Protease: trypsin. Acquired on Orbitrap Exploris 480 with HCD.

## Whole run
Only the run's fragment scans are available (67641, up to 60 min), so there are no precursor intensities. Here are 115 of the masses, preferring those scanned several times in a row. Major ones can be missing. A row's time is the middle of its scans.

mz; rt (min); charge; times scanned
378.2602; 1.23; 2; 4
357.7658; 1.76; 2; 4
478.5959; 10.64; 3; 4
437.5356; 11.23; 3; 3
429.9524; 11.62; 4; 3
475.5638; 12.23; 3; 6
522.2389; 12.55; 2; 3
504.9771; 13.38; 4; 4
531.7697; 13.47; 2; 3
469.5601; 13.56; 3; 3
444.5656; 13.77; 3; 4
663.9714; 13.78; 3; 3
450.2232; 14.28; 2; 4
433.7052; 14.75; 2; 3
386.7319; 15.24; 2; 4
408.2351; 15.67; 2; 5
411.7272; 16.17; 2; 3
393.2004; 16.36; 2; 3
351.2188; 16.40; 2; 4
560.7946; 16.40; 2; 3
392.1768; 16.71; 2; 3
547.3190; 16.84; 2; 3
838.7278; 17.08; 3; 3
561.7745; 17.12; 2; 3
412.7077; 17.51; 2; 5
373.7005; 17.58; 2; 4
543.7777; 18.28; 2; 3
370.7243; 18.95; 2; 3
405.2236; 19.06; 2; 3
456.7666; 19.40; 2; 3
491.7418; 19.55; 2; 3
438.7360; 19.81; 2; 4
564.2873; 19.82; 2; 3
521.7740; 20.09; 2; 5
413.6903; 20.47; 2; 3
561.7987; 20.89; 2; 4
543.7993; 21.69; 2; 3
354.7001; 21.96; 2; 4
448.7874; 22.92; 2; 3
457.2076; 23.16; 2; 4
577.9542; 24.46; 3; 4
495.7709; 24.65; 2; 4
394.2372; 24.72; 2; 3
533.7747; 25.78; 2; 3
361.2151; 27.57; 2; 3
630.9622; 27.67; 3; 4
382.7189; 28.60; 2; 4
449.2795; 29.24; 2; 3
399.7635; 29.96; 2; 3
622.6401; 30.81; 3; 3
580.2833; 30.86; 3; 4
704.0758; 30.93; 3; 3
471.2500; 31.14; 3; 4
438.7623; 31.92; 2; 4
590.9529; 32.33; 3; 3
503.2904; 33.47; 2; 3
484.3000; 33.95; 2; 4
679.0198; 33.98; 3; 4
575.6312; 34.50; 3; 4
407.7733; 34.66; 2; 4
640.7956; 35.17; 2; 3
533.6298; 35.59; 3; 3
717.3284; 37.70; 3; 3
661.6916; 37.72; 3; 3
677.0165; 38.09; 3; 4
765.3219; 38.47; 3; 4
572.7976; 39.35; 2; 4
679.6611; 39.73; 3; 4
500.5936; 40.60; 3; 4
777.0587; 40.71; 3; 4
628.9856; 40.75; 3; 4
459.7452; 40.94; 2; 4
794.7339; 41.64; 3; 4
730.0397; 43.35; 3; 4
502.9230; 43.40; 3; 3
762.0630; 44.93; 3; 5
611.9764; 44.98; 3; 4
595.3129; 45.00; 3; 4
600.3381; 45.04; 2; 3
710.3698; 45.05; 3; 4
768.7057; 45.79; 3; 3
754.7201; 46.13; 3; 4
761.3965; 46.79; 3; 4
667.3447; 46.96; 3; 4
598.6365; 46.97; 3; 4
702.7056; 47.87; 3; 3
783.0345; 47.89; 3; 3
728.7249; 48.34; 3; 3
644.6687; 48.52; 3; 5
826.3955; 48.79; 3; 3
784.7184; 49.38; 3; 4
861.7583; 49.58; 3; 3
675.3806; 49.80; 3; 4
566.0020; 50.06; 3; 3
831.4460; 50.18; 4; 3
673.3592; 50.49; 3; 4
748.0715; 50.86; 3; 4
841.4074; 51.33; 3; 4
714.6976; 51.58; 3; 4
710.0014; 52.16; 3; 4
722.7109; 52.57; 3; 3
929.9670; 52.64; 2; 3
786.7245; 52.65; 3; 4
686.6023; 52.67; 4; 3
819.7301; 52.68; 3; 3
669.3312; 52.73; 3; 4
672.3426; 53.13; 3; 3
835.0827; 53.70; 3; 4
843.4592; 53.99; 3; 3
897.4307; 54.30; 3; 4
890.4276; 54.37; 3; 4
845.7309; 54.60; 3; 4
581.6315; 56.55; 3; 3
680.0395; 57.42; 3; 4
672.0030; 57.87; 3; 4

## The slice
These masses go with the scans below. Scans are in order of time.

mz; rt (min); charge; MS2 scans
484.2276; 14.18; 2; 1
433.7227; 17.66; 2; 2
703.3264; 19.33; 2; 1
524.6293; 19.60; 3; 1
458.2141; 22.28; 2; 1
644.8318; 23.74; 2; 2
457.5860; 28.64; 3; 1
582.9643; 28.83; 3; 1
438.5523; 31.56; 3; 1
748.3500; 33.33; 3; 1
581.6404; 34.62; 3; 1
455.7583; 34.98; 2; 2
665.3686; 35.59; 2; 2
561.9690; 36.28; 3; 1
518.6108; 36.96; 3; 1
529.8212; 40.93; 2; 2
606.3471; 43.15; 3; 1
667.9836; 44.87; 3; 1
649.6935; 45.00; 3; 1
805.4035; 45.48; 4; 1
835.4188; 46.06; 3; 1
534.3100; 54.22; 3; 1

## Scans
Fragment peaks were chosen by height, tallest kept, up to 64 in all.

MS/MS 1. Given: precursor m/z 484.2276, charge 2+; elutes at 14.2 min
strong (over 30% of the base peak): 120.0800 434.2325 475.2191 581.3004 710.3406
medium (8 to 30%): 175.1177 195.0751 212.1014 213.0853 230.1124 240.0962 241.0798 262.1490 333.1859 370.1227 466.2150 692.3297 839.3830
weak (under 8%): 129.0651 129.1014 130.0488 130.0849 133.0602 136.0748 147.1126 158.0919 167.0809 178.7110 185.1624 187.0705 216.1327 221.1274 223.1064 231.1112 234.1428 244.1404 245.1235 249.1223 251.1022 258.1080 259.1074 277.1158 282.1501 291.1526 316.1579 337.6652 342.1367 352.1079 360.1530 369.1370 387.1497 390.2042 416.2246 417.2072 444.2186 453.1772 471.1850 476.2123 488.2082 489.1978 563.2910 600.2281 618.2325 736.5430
Explained peaks: y1 +R (175.1177), y2 +S (262.1490), y3 +A (333.1859), y4 +T (434.2325), y5 +F (581.3004), y5++ (291.1526), y6 +E (710.3406), y7 +E (839.3830), b2 +QE (258.1080), b3 +E (387.1497), y1-NH3 (158.0919), y2-H2O (244.1404), y2-NH3 (245.1235), y3-NH3 (316.1579), y4-H2O (416.2246), y4-NH3 (417.2072), y5-H2O (563.2910), y5-H2O++ (282.1501), y6-H2O (692.3297), b2-H2O (240.0962), b2-NH3 (241.0798), b3-H2O (369.1370), b3-NH3 (370.1227), b5-NH3 (618.2325), a2 (230.1124), precursor-H2O++ (475.2191), internal FT-CO (221.1274), internal FT-H2O (231.1112), internal FT (249.1223), internal EF-H2O (259.1074), internal EF (277.1158), immonium F (120.0800)
Peptide call: QEEFTASR
ID confidence: 99%

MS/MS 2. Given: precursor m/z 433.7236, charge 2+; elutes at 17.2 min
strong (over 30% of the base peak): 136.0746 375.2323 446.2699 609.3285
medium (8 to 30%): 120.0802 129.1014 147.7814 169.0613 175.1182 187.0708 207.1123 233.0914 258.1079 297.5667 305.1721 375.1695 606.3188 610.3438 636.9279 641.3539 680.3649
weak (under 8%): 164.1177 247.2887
Explained peaks: no assignments
Peptide call: no reliable match

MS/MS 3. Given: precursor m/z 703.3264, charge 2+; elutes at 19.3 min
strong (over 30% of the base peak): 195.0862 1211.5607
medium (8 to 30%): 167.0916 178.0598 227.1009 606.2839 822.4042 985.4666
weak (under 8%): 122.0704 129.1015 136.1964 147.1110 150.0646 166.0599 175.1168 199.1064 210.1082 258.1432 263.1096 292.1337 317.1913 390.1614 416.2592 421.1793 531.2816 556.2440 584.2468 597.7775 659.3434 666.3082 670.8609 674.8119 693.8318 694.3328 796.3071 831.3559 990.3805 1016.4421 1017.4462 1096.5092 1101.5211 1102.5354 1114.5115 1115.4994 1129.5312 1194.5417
Explained peaks: y1 +R (175.1168), y3 +AA (317.1913), y4 +V (416.2592), y5 +D (531.2816), y6 +Q (659.3434), y7 +Y (822.4042), y8 +Y (985.4666), y9 +E (1114.5115), y10 +P (1211.5607), y10++ (606.2839), y11++ +H (674.8119), b2 +GH (195.0862), b4 +PE (421.1793), b5 +Y (584.2468), b8 +YQD (990.3805), y10-NH3 (1194.5417), a2 (167.0916), a5 (556.2440), internal PE-CO (199.1064), internal PE (227.1009), internal PEY (390.1614), internal PEYYQD (796.3071)
Peptide call: GHPEYYQDVAAR
ID confidence: 99%

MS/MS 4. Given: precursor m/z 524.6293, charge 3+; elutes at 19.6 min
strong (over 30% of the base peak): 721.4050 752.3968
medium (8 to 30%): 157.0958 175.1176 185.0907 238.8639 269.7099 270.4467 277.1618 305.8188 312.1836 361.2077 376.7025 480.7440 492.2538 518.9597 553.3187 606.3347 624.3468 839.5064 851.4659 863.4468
Explained peaks: y1 +R (175.1176), y4 +HLQ (553.3187), y4++ (277.1618), y6 +PA (721.4050), y6++ (361.2077), b5 (624.3468), b6 +Q (752.3968), b6++ (376.7025), b7 +V (851.4659), b5-H2O (606.3347)
Peptide call: ELRPQQVPAHLQR
ID confidence: 90%

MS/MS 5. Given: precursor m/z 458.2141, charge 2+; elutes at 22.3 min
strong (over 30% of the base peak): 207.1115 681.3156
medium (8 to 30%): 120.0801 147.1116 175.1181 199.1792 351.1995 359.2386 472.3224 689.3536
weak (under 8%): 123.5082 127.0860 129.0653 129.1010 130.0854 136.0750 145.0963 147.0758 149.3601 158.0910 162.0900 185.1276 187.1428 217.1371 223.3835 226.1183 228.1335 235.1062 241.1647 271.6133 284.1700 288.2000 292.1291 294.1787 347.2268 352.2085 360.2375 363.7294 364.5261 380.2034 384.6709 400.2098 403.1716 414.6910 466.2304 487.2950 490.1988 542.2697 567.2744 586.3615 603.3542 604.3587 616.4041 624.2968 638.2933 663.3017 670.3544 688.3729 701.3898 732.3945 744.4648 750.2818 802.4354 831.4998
Explained peaks: y1 +K (147.1116), y2 +F (294.1787), y3 +G (351.1995), y4 +D (466.2304), y5 +T (567.2744), y6 +G (624.2968), y7 +G (681.3156), y8++ +F (414.6910), b2 +SF (235.1062), b3 +G (292.1291), y1-H2O (129.1010), y1-NH3 (130.0854), y7-H2O (663.3017), a2 (207.1115), immonium F (120.0801)
Peptide call: SFGGTDGFK
ID confidence: 99%

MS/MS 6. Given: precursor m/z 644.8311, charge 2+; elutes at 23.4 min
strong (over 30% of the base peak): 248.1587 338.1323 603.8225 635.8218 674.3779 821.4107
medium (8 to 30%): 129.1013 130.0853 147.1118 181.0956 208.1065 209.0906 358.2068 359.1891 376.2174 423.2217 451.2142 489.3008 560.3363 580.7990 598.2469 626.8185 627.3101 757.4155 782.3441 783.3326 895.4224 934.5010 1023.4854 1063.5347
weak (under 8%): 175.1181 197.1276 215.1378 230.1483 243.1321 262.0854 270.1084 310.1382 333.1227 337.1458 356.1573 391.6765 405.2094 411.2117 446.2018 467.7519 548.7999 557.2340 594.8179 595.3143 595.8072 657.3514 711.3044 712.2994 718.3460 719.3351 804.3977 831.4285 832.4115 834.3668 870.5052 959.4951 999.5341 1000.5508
Explained peaks: y1 +K (147.1118), y2 +T (248.1587), y3 +Q (376.2174), y4 +L (489.3008), y5 +A (560.3363), y6 +N (674.3779), y7 +M[Oxidation] (821.4107), y7++ (411.2117), y8 +L (934.5010), y8++ (467.7519), y9 +E (1063.5347), y10++ +P (580.7990), y1-H2O (129.1013), y1-NH3 (130.0853), y2-H2O (230.1483), y3-H2O (358.2068), y3-NH3 (359.1891), y6-NH3 (657.3514), y7-CH4SO (757.4155), y9-CH4SO (999.5341), y10-CH4SO++ (548.7999), b2-H2O (208.1065), b2-NH3 (209.0906), b3-H2O (337.1458), b3-NH3 (338.1323), b4-NH3 (451.2142), b5-NH3 (598.2469), b6-H2O (711.3044), b6-NH3 (712.2994), b7-H2O (782.3441), b7-NH3 (783.3326), b8-H2O (895.4224), b9-H2O (1023.4854), precursor-H2O++ (635.8218), internal EL-CO (215.1378), internal EL (243.1321), internal M[Oxidation]N (262.0854), internal M[Oxidation]NA (333.1227), internal LM[Oxidation]NA (446.2018)
Peptide call: QPELM[Oxidation]NALQTK
ID confidence: 99%

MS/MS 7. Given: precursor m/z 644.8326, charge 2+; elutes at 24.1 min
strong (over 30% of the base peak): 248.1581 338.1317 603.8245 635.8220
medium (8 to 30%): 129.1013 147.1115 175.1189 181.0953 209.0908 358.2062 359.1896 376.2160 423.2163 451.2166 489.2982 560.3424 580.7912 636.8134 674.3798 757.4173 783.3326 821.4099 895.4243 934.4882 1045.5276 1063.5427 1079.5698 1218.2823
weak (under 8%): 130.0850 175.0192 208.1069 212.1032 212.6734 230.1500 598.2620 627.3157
The same precursor as scan 6. Recurring here: that scan's y3, y4, y5, y6, y7, y8, y9 and y10++.
Explained peaks: y1 +K (147.1115), y2 +T (248.1581), y3 +Q (376.2160), y4 +L (489.2982), y5 +A (560.3424), y6 +N (674.3798), y7 +M[Oxidation] (821.4099), y8 +L (934.4882), y9 +E (1063.5427), y10++ +P (580.7912), y1-H2O (129.1013), y1-NH3 (130.0850), y2-H2O (230.1500), y3-H2O (358.2062), y3-NH3 (359.1896), y7-CH4SO (757.4173), y9-H2O (1045.5276), b2-H2O (208.1069), b2-NH3 (209.0908), b3-NH3 (338.1317), b4-NH3 (451.2166), b7-NH3 (783.3326), b8-H2O (895.4243), precursor-H2O++ (635.8220)
Peptide call: QPELM[Oxidation]NALQTK
ID confidence: 99%

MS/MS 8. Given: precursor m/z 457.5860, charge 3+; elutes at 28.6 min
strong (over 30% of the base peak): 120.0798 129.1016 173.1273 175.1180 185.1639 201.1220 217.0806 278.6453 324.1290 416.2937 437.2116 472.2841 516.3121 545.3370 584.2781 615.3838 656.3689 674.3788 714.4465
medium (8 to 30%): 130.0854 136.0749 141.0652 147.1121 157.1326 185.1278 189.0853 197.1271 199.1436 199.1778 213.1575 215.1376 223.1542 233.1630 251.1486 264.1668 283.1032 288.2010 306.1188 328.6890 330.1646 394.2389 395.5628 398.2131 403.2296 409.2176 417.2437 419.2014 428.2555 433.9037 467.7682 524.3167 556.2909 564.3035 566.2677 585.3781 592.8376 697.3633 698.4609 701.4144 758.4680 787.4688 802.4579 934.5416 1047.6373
Explained peaks: y1 +K (147.1121), y3 +LR (416.2937), y4 +E (545.3370), y5 +E (674.3788), y6 +I (787.4688), y6++ (394.2389), y7 +F (934.5416), y7++ (467.7682), y8++ +I (524.3167), y9++ +H (592.8376), y9+++ (395.5628), y10+++ +D (433.9037), b3 +ADH (324.1290), b4 +I (437.2116), b5 +F (584.2781), b6 +I (697.3633), y1-H2O (129.1016), y1-NH3 (130.0854), y4-H2O++ (264.1668), y5-H2O (656.3689), y5-H2O++ (328.6890), b3-H2O (306.1188), b4-H2O (419.2014), b5-H2O (566.2677), a4 (409.2176), internal HI-CO (223.1542), internal HI (251.1486), immonium F (120.0798)
Peptide call: ADHIFIEELRK
ID confidence: 99%

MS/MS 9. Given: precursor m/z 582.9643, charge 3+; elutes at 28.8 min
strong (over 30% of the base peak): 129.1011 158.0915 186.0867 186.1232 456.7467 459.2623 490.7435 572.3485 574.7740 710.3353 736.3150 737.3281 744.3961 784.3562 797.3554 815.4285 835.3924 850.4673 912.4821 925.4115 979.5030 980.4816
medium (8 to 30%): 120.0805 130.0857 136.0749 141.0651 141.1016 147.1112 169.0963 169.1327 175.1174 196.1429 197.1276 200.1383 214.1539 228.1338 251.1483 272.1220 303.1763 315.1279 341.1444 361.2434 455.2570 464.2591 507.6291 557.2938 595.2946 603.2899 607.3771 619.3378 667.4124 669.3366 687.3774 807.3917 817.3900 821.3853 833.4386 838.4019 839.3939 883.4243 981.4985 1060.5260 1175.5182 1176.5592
Explained peaks: y1 +R (175.1174), y3 +GA (303.1763), y5 +GV (459.2623), y6 +I (572.3485), y7 +D (687.3774), y8 +G (744.3961), y9 +A (815.4285), y10 +P (912.4821), y10++ (456.7467), b2 +HL (251.1483), b7 (736.3150), b8 +V (835.3924), b12 (1175.5182), y1-NH3 (158.0915), b6-H2O (603.2899), b8-H2O (817.3900), a8 (807.3917), internal VGA (228.1338), internal PAGD (341.1444)
Peptide call: HLGPDTDVPAGDIGVGAR
ID confidence: 99%

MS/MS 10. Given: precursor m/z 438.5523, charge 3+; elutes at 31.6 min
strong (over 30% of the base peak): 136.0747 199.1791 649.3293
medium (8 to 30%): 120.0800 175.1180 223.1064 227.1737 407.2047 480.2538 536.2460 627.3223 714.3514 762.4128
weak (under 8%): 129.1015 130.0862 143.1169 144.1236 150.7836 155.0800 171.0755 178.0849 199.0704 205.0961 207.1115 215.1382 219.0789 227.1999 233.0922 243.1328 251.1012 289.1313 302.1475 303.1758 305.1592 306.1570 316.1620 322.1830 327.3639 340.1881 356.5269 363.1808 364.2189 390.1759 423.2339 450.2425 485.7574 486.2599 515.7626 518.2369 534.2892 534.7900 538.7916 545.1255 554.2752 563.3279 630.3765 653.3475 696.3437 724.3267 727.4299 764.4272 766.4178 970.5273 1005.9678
Explained peaks: y1 +R (175.1180), y3 +AG (303.1758), y5 +NH (554.2752), y6 +V (653.3475), y7 +I (766.4178), y9 +GF (970.5273), y9++ (485.7574), y10++ +P (534.2892), y10+++ (356.5269), a2 (219.0789), immonium F (120.0800), y9++ 13C (486.2599)
Peptide call: DMPGFIVNHAGR
ID confidence: 90%

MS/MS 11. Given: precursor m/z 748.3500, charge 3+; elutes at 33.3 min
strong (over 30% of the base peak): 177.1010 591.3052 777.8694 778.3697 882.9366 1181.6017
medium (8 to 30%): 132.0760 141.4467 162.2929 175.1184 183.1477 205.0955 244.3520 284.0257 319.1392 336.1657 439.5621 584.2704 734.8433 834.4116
Explained peaks: y1 +R (175.1184), y11 (1181.6017), y11++ (591.3052), y15++ (777.8694), y16++ +I (834.4116), y17++ +P (882.9366), b2 +GF (205.0955), b3 +N (319.1392), a2 (177.1010), y15++ 13C (778.3697)
Peptide call: GFNC[Carbamidomethyl]PISGNDPSAHAEMVAIR
ID confidence: 90%

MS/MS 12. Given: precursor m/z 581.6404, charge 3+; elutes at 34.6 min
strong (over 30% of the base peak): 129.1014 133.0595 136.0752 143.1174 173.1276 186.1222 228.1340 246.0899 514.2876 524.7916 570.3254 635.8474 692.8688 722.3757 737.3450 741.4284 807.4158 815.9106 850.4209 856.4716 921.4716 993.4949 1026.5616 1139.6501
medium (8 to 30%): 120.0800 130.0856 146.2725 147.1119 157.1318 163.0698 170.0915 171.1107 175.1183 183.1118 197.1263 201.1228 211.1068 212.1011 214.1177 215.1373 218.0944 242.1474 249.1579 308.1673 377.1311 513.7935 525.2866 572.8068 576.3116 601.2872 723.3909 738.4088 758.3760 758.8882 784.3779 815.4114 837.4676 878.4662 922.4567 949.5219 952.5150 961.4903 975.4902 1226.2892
Explained peaks: y1 +K (147.1119), y6 (741.4284), y7 +D (856.4716), y9 +GL (1026.5616), y9++ (513.7935), y10 +I (1139.6501), y10++ (570.3254), y11++ +M (635.8474), y12++ +N (692.8688), y14++ +NM (815.4114), b2 +IN (228.1340), y1-H2O (129.1014), y1-NH3 (130.0856), y8-NH3 (952.5150), b2-NH3 (211.1068), internal MNM (377.1311), y14++ 13C (815.9106)
Peptide call: INMNMIGLDNRPQVK
ID confidence: 99%

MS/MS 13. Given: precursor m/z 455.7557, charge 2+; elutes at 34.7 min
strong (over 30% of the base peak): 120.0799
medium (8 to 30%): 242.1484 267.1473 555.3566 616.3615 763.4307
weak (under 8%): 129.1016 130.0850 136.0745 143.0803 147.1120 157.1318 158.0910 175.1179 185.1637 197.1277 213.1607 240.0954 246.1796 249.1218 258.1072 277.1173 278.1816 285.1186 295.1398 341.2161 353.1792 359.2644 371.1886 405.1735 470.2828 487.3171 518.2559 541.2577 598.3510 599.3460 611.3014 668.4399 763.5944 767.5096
Explained peaks: y1 +K (147.1120), y2 +V (246.1796), y3 +L (359.2644), y4 +Q (487.3171), y5 +E (616.3615), y6 +F (763.4307), b2 +FF (295.1398), y1-H2O (129.1016), y1-NH3 (130.0850), y5-H2O (598.3510), a2 (267.1473), internal EQ-H2O (240.0954), internal QL (242.1484), internal FE-CO (249.1218), internal EQ (258.1072), internal FE (277.1173), internal QLV (341.2161), internal EQL-H2O (353.1792), internal EQL (371.1886), internal FEQ (405.1735), internal FEQL (518.2559), immonium F (120.0799)
Peptide call: FFEQLVK
ID confidence: 99%

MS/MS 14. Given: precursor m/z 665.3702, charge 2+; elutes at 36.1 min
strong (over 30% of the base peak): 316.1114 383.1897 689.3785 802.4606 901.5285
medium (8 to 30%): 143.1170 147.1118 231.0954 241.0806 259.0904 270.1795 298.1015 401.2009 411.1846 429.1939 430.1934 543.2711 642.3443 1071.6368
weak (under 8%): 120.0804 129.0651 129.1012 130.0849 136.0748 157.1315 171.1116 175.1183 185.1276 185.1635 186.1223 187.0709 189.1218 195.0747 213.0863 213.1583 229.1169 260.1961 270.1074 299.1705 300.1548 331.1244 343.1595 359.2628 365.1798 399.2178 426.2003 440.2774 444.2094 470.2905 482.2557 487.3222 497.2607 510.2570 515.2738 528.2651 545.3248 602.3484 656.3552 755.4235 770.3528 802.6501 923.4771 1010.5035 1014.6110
Explained peaks: y1 +K (147.1118), y2 +L (260.1961), y3 +V (359.2628), y4 +Q (487.3222), y5 +D (602.3484), y6 +S (689.3785), y7 +L (802.4606), y8 +V (901.5285), y9 +I (1014.6110), y10 +G (1071.6368), b2 +EE (259.0904), b3 +G (316.1114), b4 +I (429.1939), b5 +V (528.2651), y1-H2O (129.1012), y1-NH3 (130.0849), y4-NH3 (470.2905), b2-H2O (241.0806), b3-H2O (298.1015), b4-H2O (411.1846), b5-H2O (510.2570), a2 (231.0954), a4 (401.2009), precursor-H2O++ (656.3552), internal GI-CO (143.1170), internal GI (171.1116), internal IV-CO (185.1635), internal EG (187.0709), internal IV (213.1583), internal GIV (270.1795), internal EGI (300.1548), internal SDQ (331.1244), internal DQV (343.1595), internal EGIV (399.2178), internal SDQV (430.1934), internal LSDQ (444.2094)
Peptide call: EEGIVLSDQVLK
ID confidence: 90%

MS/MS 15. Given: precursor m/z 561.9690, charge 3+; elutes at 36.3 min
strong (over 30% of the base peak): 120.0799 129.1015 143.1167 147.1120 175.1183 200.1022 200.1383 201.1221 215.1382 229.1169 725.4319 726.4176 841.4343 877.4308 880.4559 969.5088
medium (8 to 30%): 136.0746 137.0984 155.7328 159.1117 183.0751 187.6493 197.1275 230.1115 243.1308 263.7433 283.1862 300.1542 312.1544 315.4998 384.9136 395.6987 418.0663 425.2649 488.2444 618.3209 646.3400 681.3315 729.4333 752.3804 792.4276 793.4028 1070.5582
Explained peaks: no assignments
Peptide call: none found

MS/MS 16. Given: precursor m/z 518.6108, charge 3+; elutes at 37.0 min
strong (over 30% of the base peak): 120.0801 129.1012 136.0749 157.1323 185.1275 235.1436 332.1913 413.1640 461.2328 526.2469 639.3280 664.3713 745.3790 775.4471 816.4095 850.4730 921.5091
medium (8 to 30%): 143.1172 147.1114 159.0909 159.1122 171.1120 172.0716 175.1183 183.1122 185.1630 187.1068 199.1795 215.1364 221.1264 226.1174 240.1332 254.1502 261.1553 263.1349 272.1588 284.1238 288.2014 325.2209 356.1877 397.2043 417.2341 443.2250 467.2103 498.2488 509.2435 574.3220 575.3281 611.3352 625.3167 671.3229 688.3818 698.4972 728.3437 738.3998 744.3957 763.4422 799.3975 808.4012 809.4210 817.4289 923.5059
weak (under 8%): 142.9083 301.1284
Explained peaks: y1 +K (147.1114), y2 +N (261.1553), y3 +A (332.1913), y4 +E (461.2328), y5 +L (574.3220), y7 +GN (745.3790), y8 +A (816.4095), b4 (397.2043), b5 +E (526.2469), b6 +L (639.3280), b7 +V (738.3998), b8 +A (809.4210), y1-H2O (129.1012), y4-H2O (443.2250), y6-NH3 (671.3229), y7-NH3 (728.3437), y8-NH3 (799.3975), a5 (498.2488), a6 (611.3352), internal PDA (284.1238), internal AGNL (356.1877), internal PDAE (413.1640), internal PDAELV (625.3167)
Peptide call: LPDAELVAGNLEANK
ID confidence: 99%

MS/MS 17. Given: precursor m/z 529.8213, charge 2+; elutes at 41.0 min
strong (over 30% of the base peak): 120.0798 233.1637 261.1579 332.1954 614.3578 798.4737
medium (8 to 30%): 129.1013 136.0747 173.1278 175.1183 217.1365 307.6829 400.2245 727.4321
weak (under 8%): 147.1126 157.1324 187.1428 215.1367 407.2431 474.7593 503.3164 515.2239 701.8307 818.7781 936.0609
Explained peaks: y1 +R (175.1183), y6 (614.3578), y6++ (307.6829), y7 +L (727.4321), y8 +A (798.4737), b2 +LF (261.1579), b3 +A (332.1954), a2 (233.1637), immonium F (120.0798)
Peptide call: LFALPAVTAR
ID confidence: 80%
Close rivals: something else - 20%

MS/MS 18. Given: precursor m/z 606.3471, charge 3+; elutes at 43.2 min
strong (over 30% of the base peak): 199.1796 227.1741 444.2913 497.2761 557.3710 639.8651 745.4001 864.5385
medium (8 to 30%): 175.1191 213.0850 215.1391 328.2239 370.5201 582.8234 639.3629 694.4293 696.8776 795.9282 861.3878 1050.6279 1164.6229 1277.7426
Explained peaks: y1 +R (175.1191), y4 +GIV (444.2913), y5 +I (557.3710), y6 +H (694.4293), y8 +GL (864.5385), y11 +NGE (1164.6229), y11++ (582.8234), y12 +L (1277.7426), y12++ (639.3629), y13++ +D (696.8776), y14++ +P (745.4001), y14+++ (497.2761), y15++ +T (795.9282), b2 +IL (227.1741), b3 +T (328.2239), a2 (199.1796), internal PD (213.0850), internal LT (215.1391)
Peptide call: ILTPDLNGEGLHIGIVR
ID confidence: 99%

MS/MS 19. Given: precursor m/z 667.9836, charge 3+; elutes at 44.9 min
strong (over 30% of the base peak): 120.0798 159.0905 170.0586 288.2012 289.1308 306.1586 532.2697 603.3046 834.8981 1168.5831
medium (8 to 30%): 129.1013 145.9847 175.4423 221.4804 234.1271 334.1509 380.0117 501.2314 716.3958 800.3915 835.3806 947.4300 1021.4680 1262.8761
Explained peaks: y2 +IR (288.2012), y4 +ED (532.2697), y5 +A (603.3046), y6 +L (716.3958), y10 (1168.5831), y15++ (834.8981), b2 +WF (334.1509), y8-NH3 (947.4300), a2 (306.1586), immonium F (120.0798), immonium W (159.0905)
Peptide call: WFADDKAFGTM[Oxidation]LAEDIR
ID confidence: 90%

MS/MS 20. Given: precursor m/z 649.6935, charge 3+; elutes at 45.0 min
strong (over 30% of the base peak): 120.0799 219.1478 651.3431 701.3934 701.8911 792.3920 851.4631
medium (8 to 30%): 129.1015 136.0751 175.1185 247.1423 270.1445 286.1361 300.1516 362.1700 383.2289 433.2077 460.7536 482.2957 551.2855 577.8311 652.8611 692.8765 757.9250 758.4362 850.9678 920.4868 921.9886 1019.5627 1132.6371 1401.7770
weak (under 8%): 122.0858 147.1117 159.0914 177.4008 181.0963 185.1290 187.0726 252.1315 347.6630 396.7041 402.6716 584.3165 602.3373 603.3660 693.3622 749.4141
Explained peaks: y1 +R (175.1185), y8 (792.3920), y8++ (396.7041), y9 +K (920.4868), y9++ (460.7536), y10 +V (1019.5627), y11 +L (1132.6371), y12++ +A (602.3373), y13++ +T (652.8611), y14 +P (1401.7770), y14++ (701.3934), y15++ +L (757.9250), y17++ +DA (850.9678), b2 +FV (247.1423), b3 +D (362.1700), b4 +A (433.2077), b17++ (851.4631), y14-NH3++ (692.8765), y15-NH3++ (749.4141), a2 (219.1478), internal AL (185.1290), internal DA (187.0726), internal PTA-H2O (252.1315), internal PTA (270.1445), internal VDA (286.1361), internal DAL (300.1516), internal ALPT (383.2289), internal PTALV (482.2957), immonium F (120.0799), y14++ 13C (701.8911)
Peptide call: FVDALPTALVKPFSGSAAR
ID confidence: 99%

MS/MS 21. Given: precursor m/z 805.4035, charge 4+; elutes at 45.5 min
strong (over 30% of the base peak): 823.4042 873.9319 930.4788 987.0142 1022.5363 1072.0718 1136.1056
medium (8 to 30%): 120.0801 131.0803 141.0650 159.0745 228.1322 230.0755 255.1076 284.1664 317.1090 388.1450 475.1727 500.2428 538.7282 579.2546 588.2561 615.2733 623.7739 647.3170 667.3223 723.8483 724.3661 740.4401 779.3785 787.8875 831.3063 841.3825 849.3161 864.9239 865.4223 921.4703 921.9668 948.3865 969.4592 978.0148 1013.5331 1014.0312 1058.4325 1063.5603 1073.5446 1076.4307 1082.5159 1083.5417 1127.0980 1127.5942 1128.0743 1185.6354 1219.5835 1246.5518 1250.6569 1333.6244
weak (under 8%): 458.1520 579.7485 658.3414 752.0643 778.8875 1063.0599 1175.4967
Explained peaks: y2 +HK (284.1664), y4 +SE (500.2428), y5 +F (647.3170), y7 +GH (841.3825), y8 +Q (969.4592), y9 +L (1082.5159), y10 +H (1219.5835), y11 +N (1333.6244), y11++ (667.3223), y12++ +I (723.8483), y13++ +Q (787.8875), y14++ +A (823.4042), y15++ +T (873.9319), y16++ +L (930.4788), y17++ +L (987.0142), y17+++ (658.3414), y18++ +A (1022.5363), y19++ +V (1072.0718), y20++ +Q (1136.1056), y21++ +V (1185.6354), b2 +GT (159.0745), b4 +ND (388.1450), b5 +S (475.1727), b9 (849.3161), b10 +V (948.3865), b11 +Q (1076.4307), b12 +V (1175.4967), b13 +A (1246.5518), y13-H2O++ (778.8875), y13-NH3++ (779.3785), y15-H2O++ (864.9239), y15-NH3++ (865.4223), y16-H2O++ (921.4703), y16-NH3++ (921.9668), y17-H2O++ (978.0148), y18-H2O++ (1013.5331), y18-NH3++ (1014.0312), y19-H2O++ (1063.0599), y19-NH3++ (1063.5603), y20-H2O++ (1127.0980), y20-NH3++ (1127.5942), b2-H2O (141.0650), b3-H2O (255.1076), b5-NH3 (458.1520), b9-H2O (831.3063), b11-H2O (1058.4325), a2 (131.0803), internal VQ (228.1322), internal ND (230.0755), internal NDS (317.1090), immonium F (120.0801)
Peptide call: GTNDSGSSE[Methyl]VQVALLTAQINHLQGHFSEHK
ID confidence: 80%
Close rivals: something else - 20%

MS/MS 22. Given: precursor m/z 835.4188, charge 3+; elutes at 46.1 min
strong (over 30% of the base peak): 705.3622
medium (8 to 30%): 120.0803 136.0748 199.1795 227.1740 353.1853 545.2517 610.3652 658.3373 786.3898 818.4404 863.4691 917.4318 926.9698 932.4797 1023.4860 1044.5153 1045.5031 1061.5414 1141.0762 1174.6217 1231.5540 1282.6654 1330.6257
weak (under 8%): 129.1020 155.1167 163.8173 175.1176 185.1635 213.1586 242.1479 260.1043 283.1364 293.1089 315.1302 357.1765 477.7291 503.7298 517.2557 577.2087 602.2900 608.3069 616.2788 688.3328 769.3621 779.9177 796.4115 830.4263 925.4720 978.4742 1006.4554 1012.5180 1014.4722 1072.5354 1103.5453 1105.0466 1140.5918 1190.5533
Explained peaks: y1 +R (175.1176), y5 (608.3069), y6 +P (705.3622), y6++ (353.1853), y7 +L (818.4404), y8 +N (932.4797), y9 +E (1061.5414), y10 +L (1174.6217), b5 (545.2517), b6 +I (658.3373), b7 +Q (786.3898), b8 +M (917.4318), b9 +Q (1045.5031), b11 +GE (1231.5540), b11++ (616.2788), b12 +V (1330.6257), y6-NH3 (688.3328), y9-NH3 (1044.5153), b7-NH3 (769.3621), a5 (517.2557), internal VI-CO (185.1635), internal VI (213.1586), internal IQ (242.1479), internal QM (260.1043), internal PNA (283.1364), internal QGE (315.1302), internal LEN (357.1765), immonium F (120.0803)
Peptide call: SKDDVIQMQGEVLENLPNATFR
ID confidence: 99%

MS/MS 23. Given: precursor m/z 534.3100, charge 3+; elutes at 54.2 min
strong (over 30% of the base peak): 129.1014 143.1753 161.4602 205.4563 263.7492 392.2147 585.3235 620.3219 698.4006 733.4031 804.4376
Explained peaks: y4 (392.2147), y6 +DI (620.3219), y7 +L (733.4031), y8 +A (804.4376), b5 (585.3235), b6 +I (698.4006), y1-H2O (129.1014)
Peptide call: DIKDLIVALDIGTSK
ID confidence: 90%

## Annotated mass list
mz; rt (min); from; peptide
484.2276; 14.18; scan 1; QEEFTASR
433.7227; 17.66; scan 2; unknown
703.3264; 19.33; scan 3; GHPEYYQDVAAR
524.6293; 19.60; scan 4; ELRPQQVPAHLQR
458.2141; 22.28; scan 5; SFGGTDGFK
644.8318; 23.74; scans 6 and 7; QPELM[Oxidation]NALQTK
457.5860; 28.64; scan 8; ADHIFIEELRK
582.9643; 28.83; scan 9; HLGPDTDVPAGDIGVGAR
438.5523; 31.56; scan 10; DMPGFIVNHAGR
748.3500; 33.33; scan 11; GFNC[Carbamidomethyl]PISGNDPSAHAEMVAIR
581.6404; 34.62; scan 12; INMNMIGLDNRPQVK
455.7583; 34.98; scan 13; FFEQLVK
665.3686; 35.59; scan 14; EEGIVLSDQVLK
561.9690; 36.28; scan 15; unknown
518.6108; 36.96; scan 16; LPDAELVAGNLEANK
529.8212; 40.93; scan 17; LFALPAVTAR (uncertain)
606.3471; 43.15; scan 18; ILTPDLNGEGLHIGIVR
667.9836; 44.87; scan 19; WFADDKAFGTM[Oxidation]LAEDIR
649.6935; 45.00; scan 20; FVDALPTALVKPFSGSAAR
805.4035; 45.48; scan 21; GTNDSGSSE[Methyl]VQVALLTAQINHLQGHFSEHK (uncertain)
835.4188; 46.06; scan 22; SKDDVIQMQGEVLENLPNATFR
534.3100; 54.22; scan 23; DIKDLIVALDIGTSK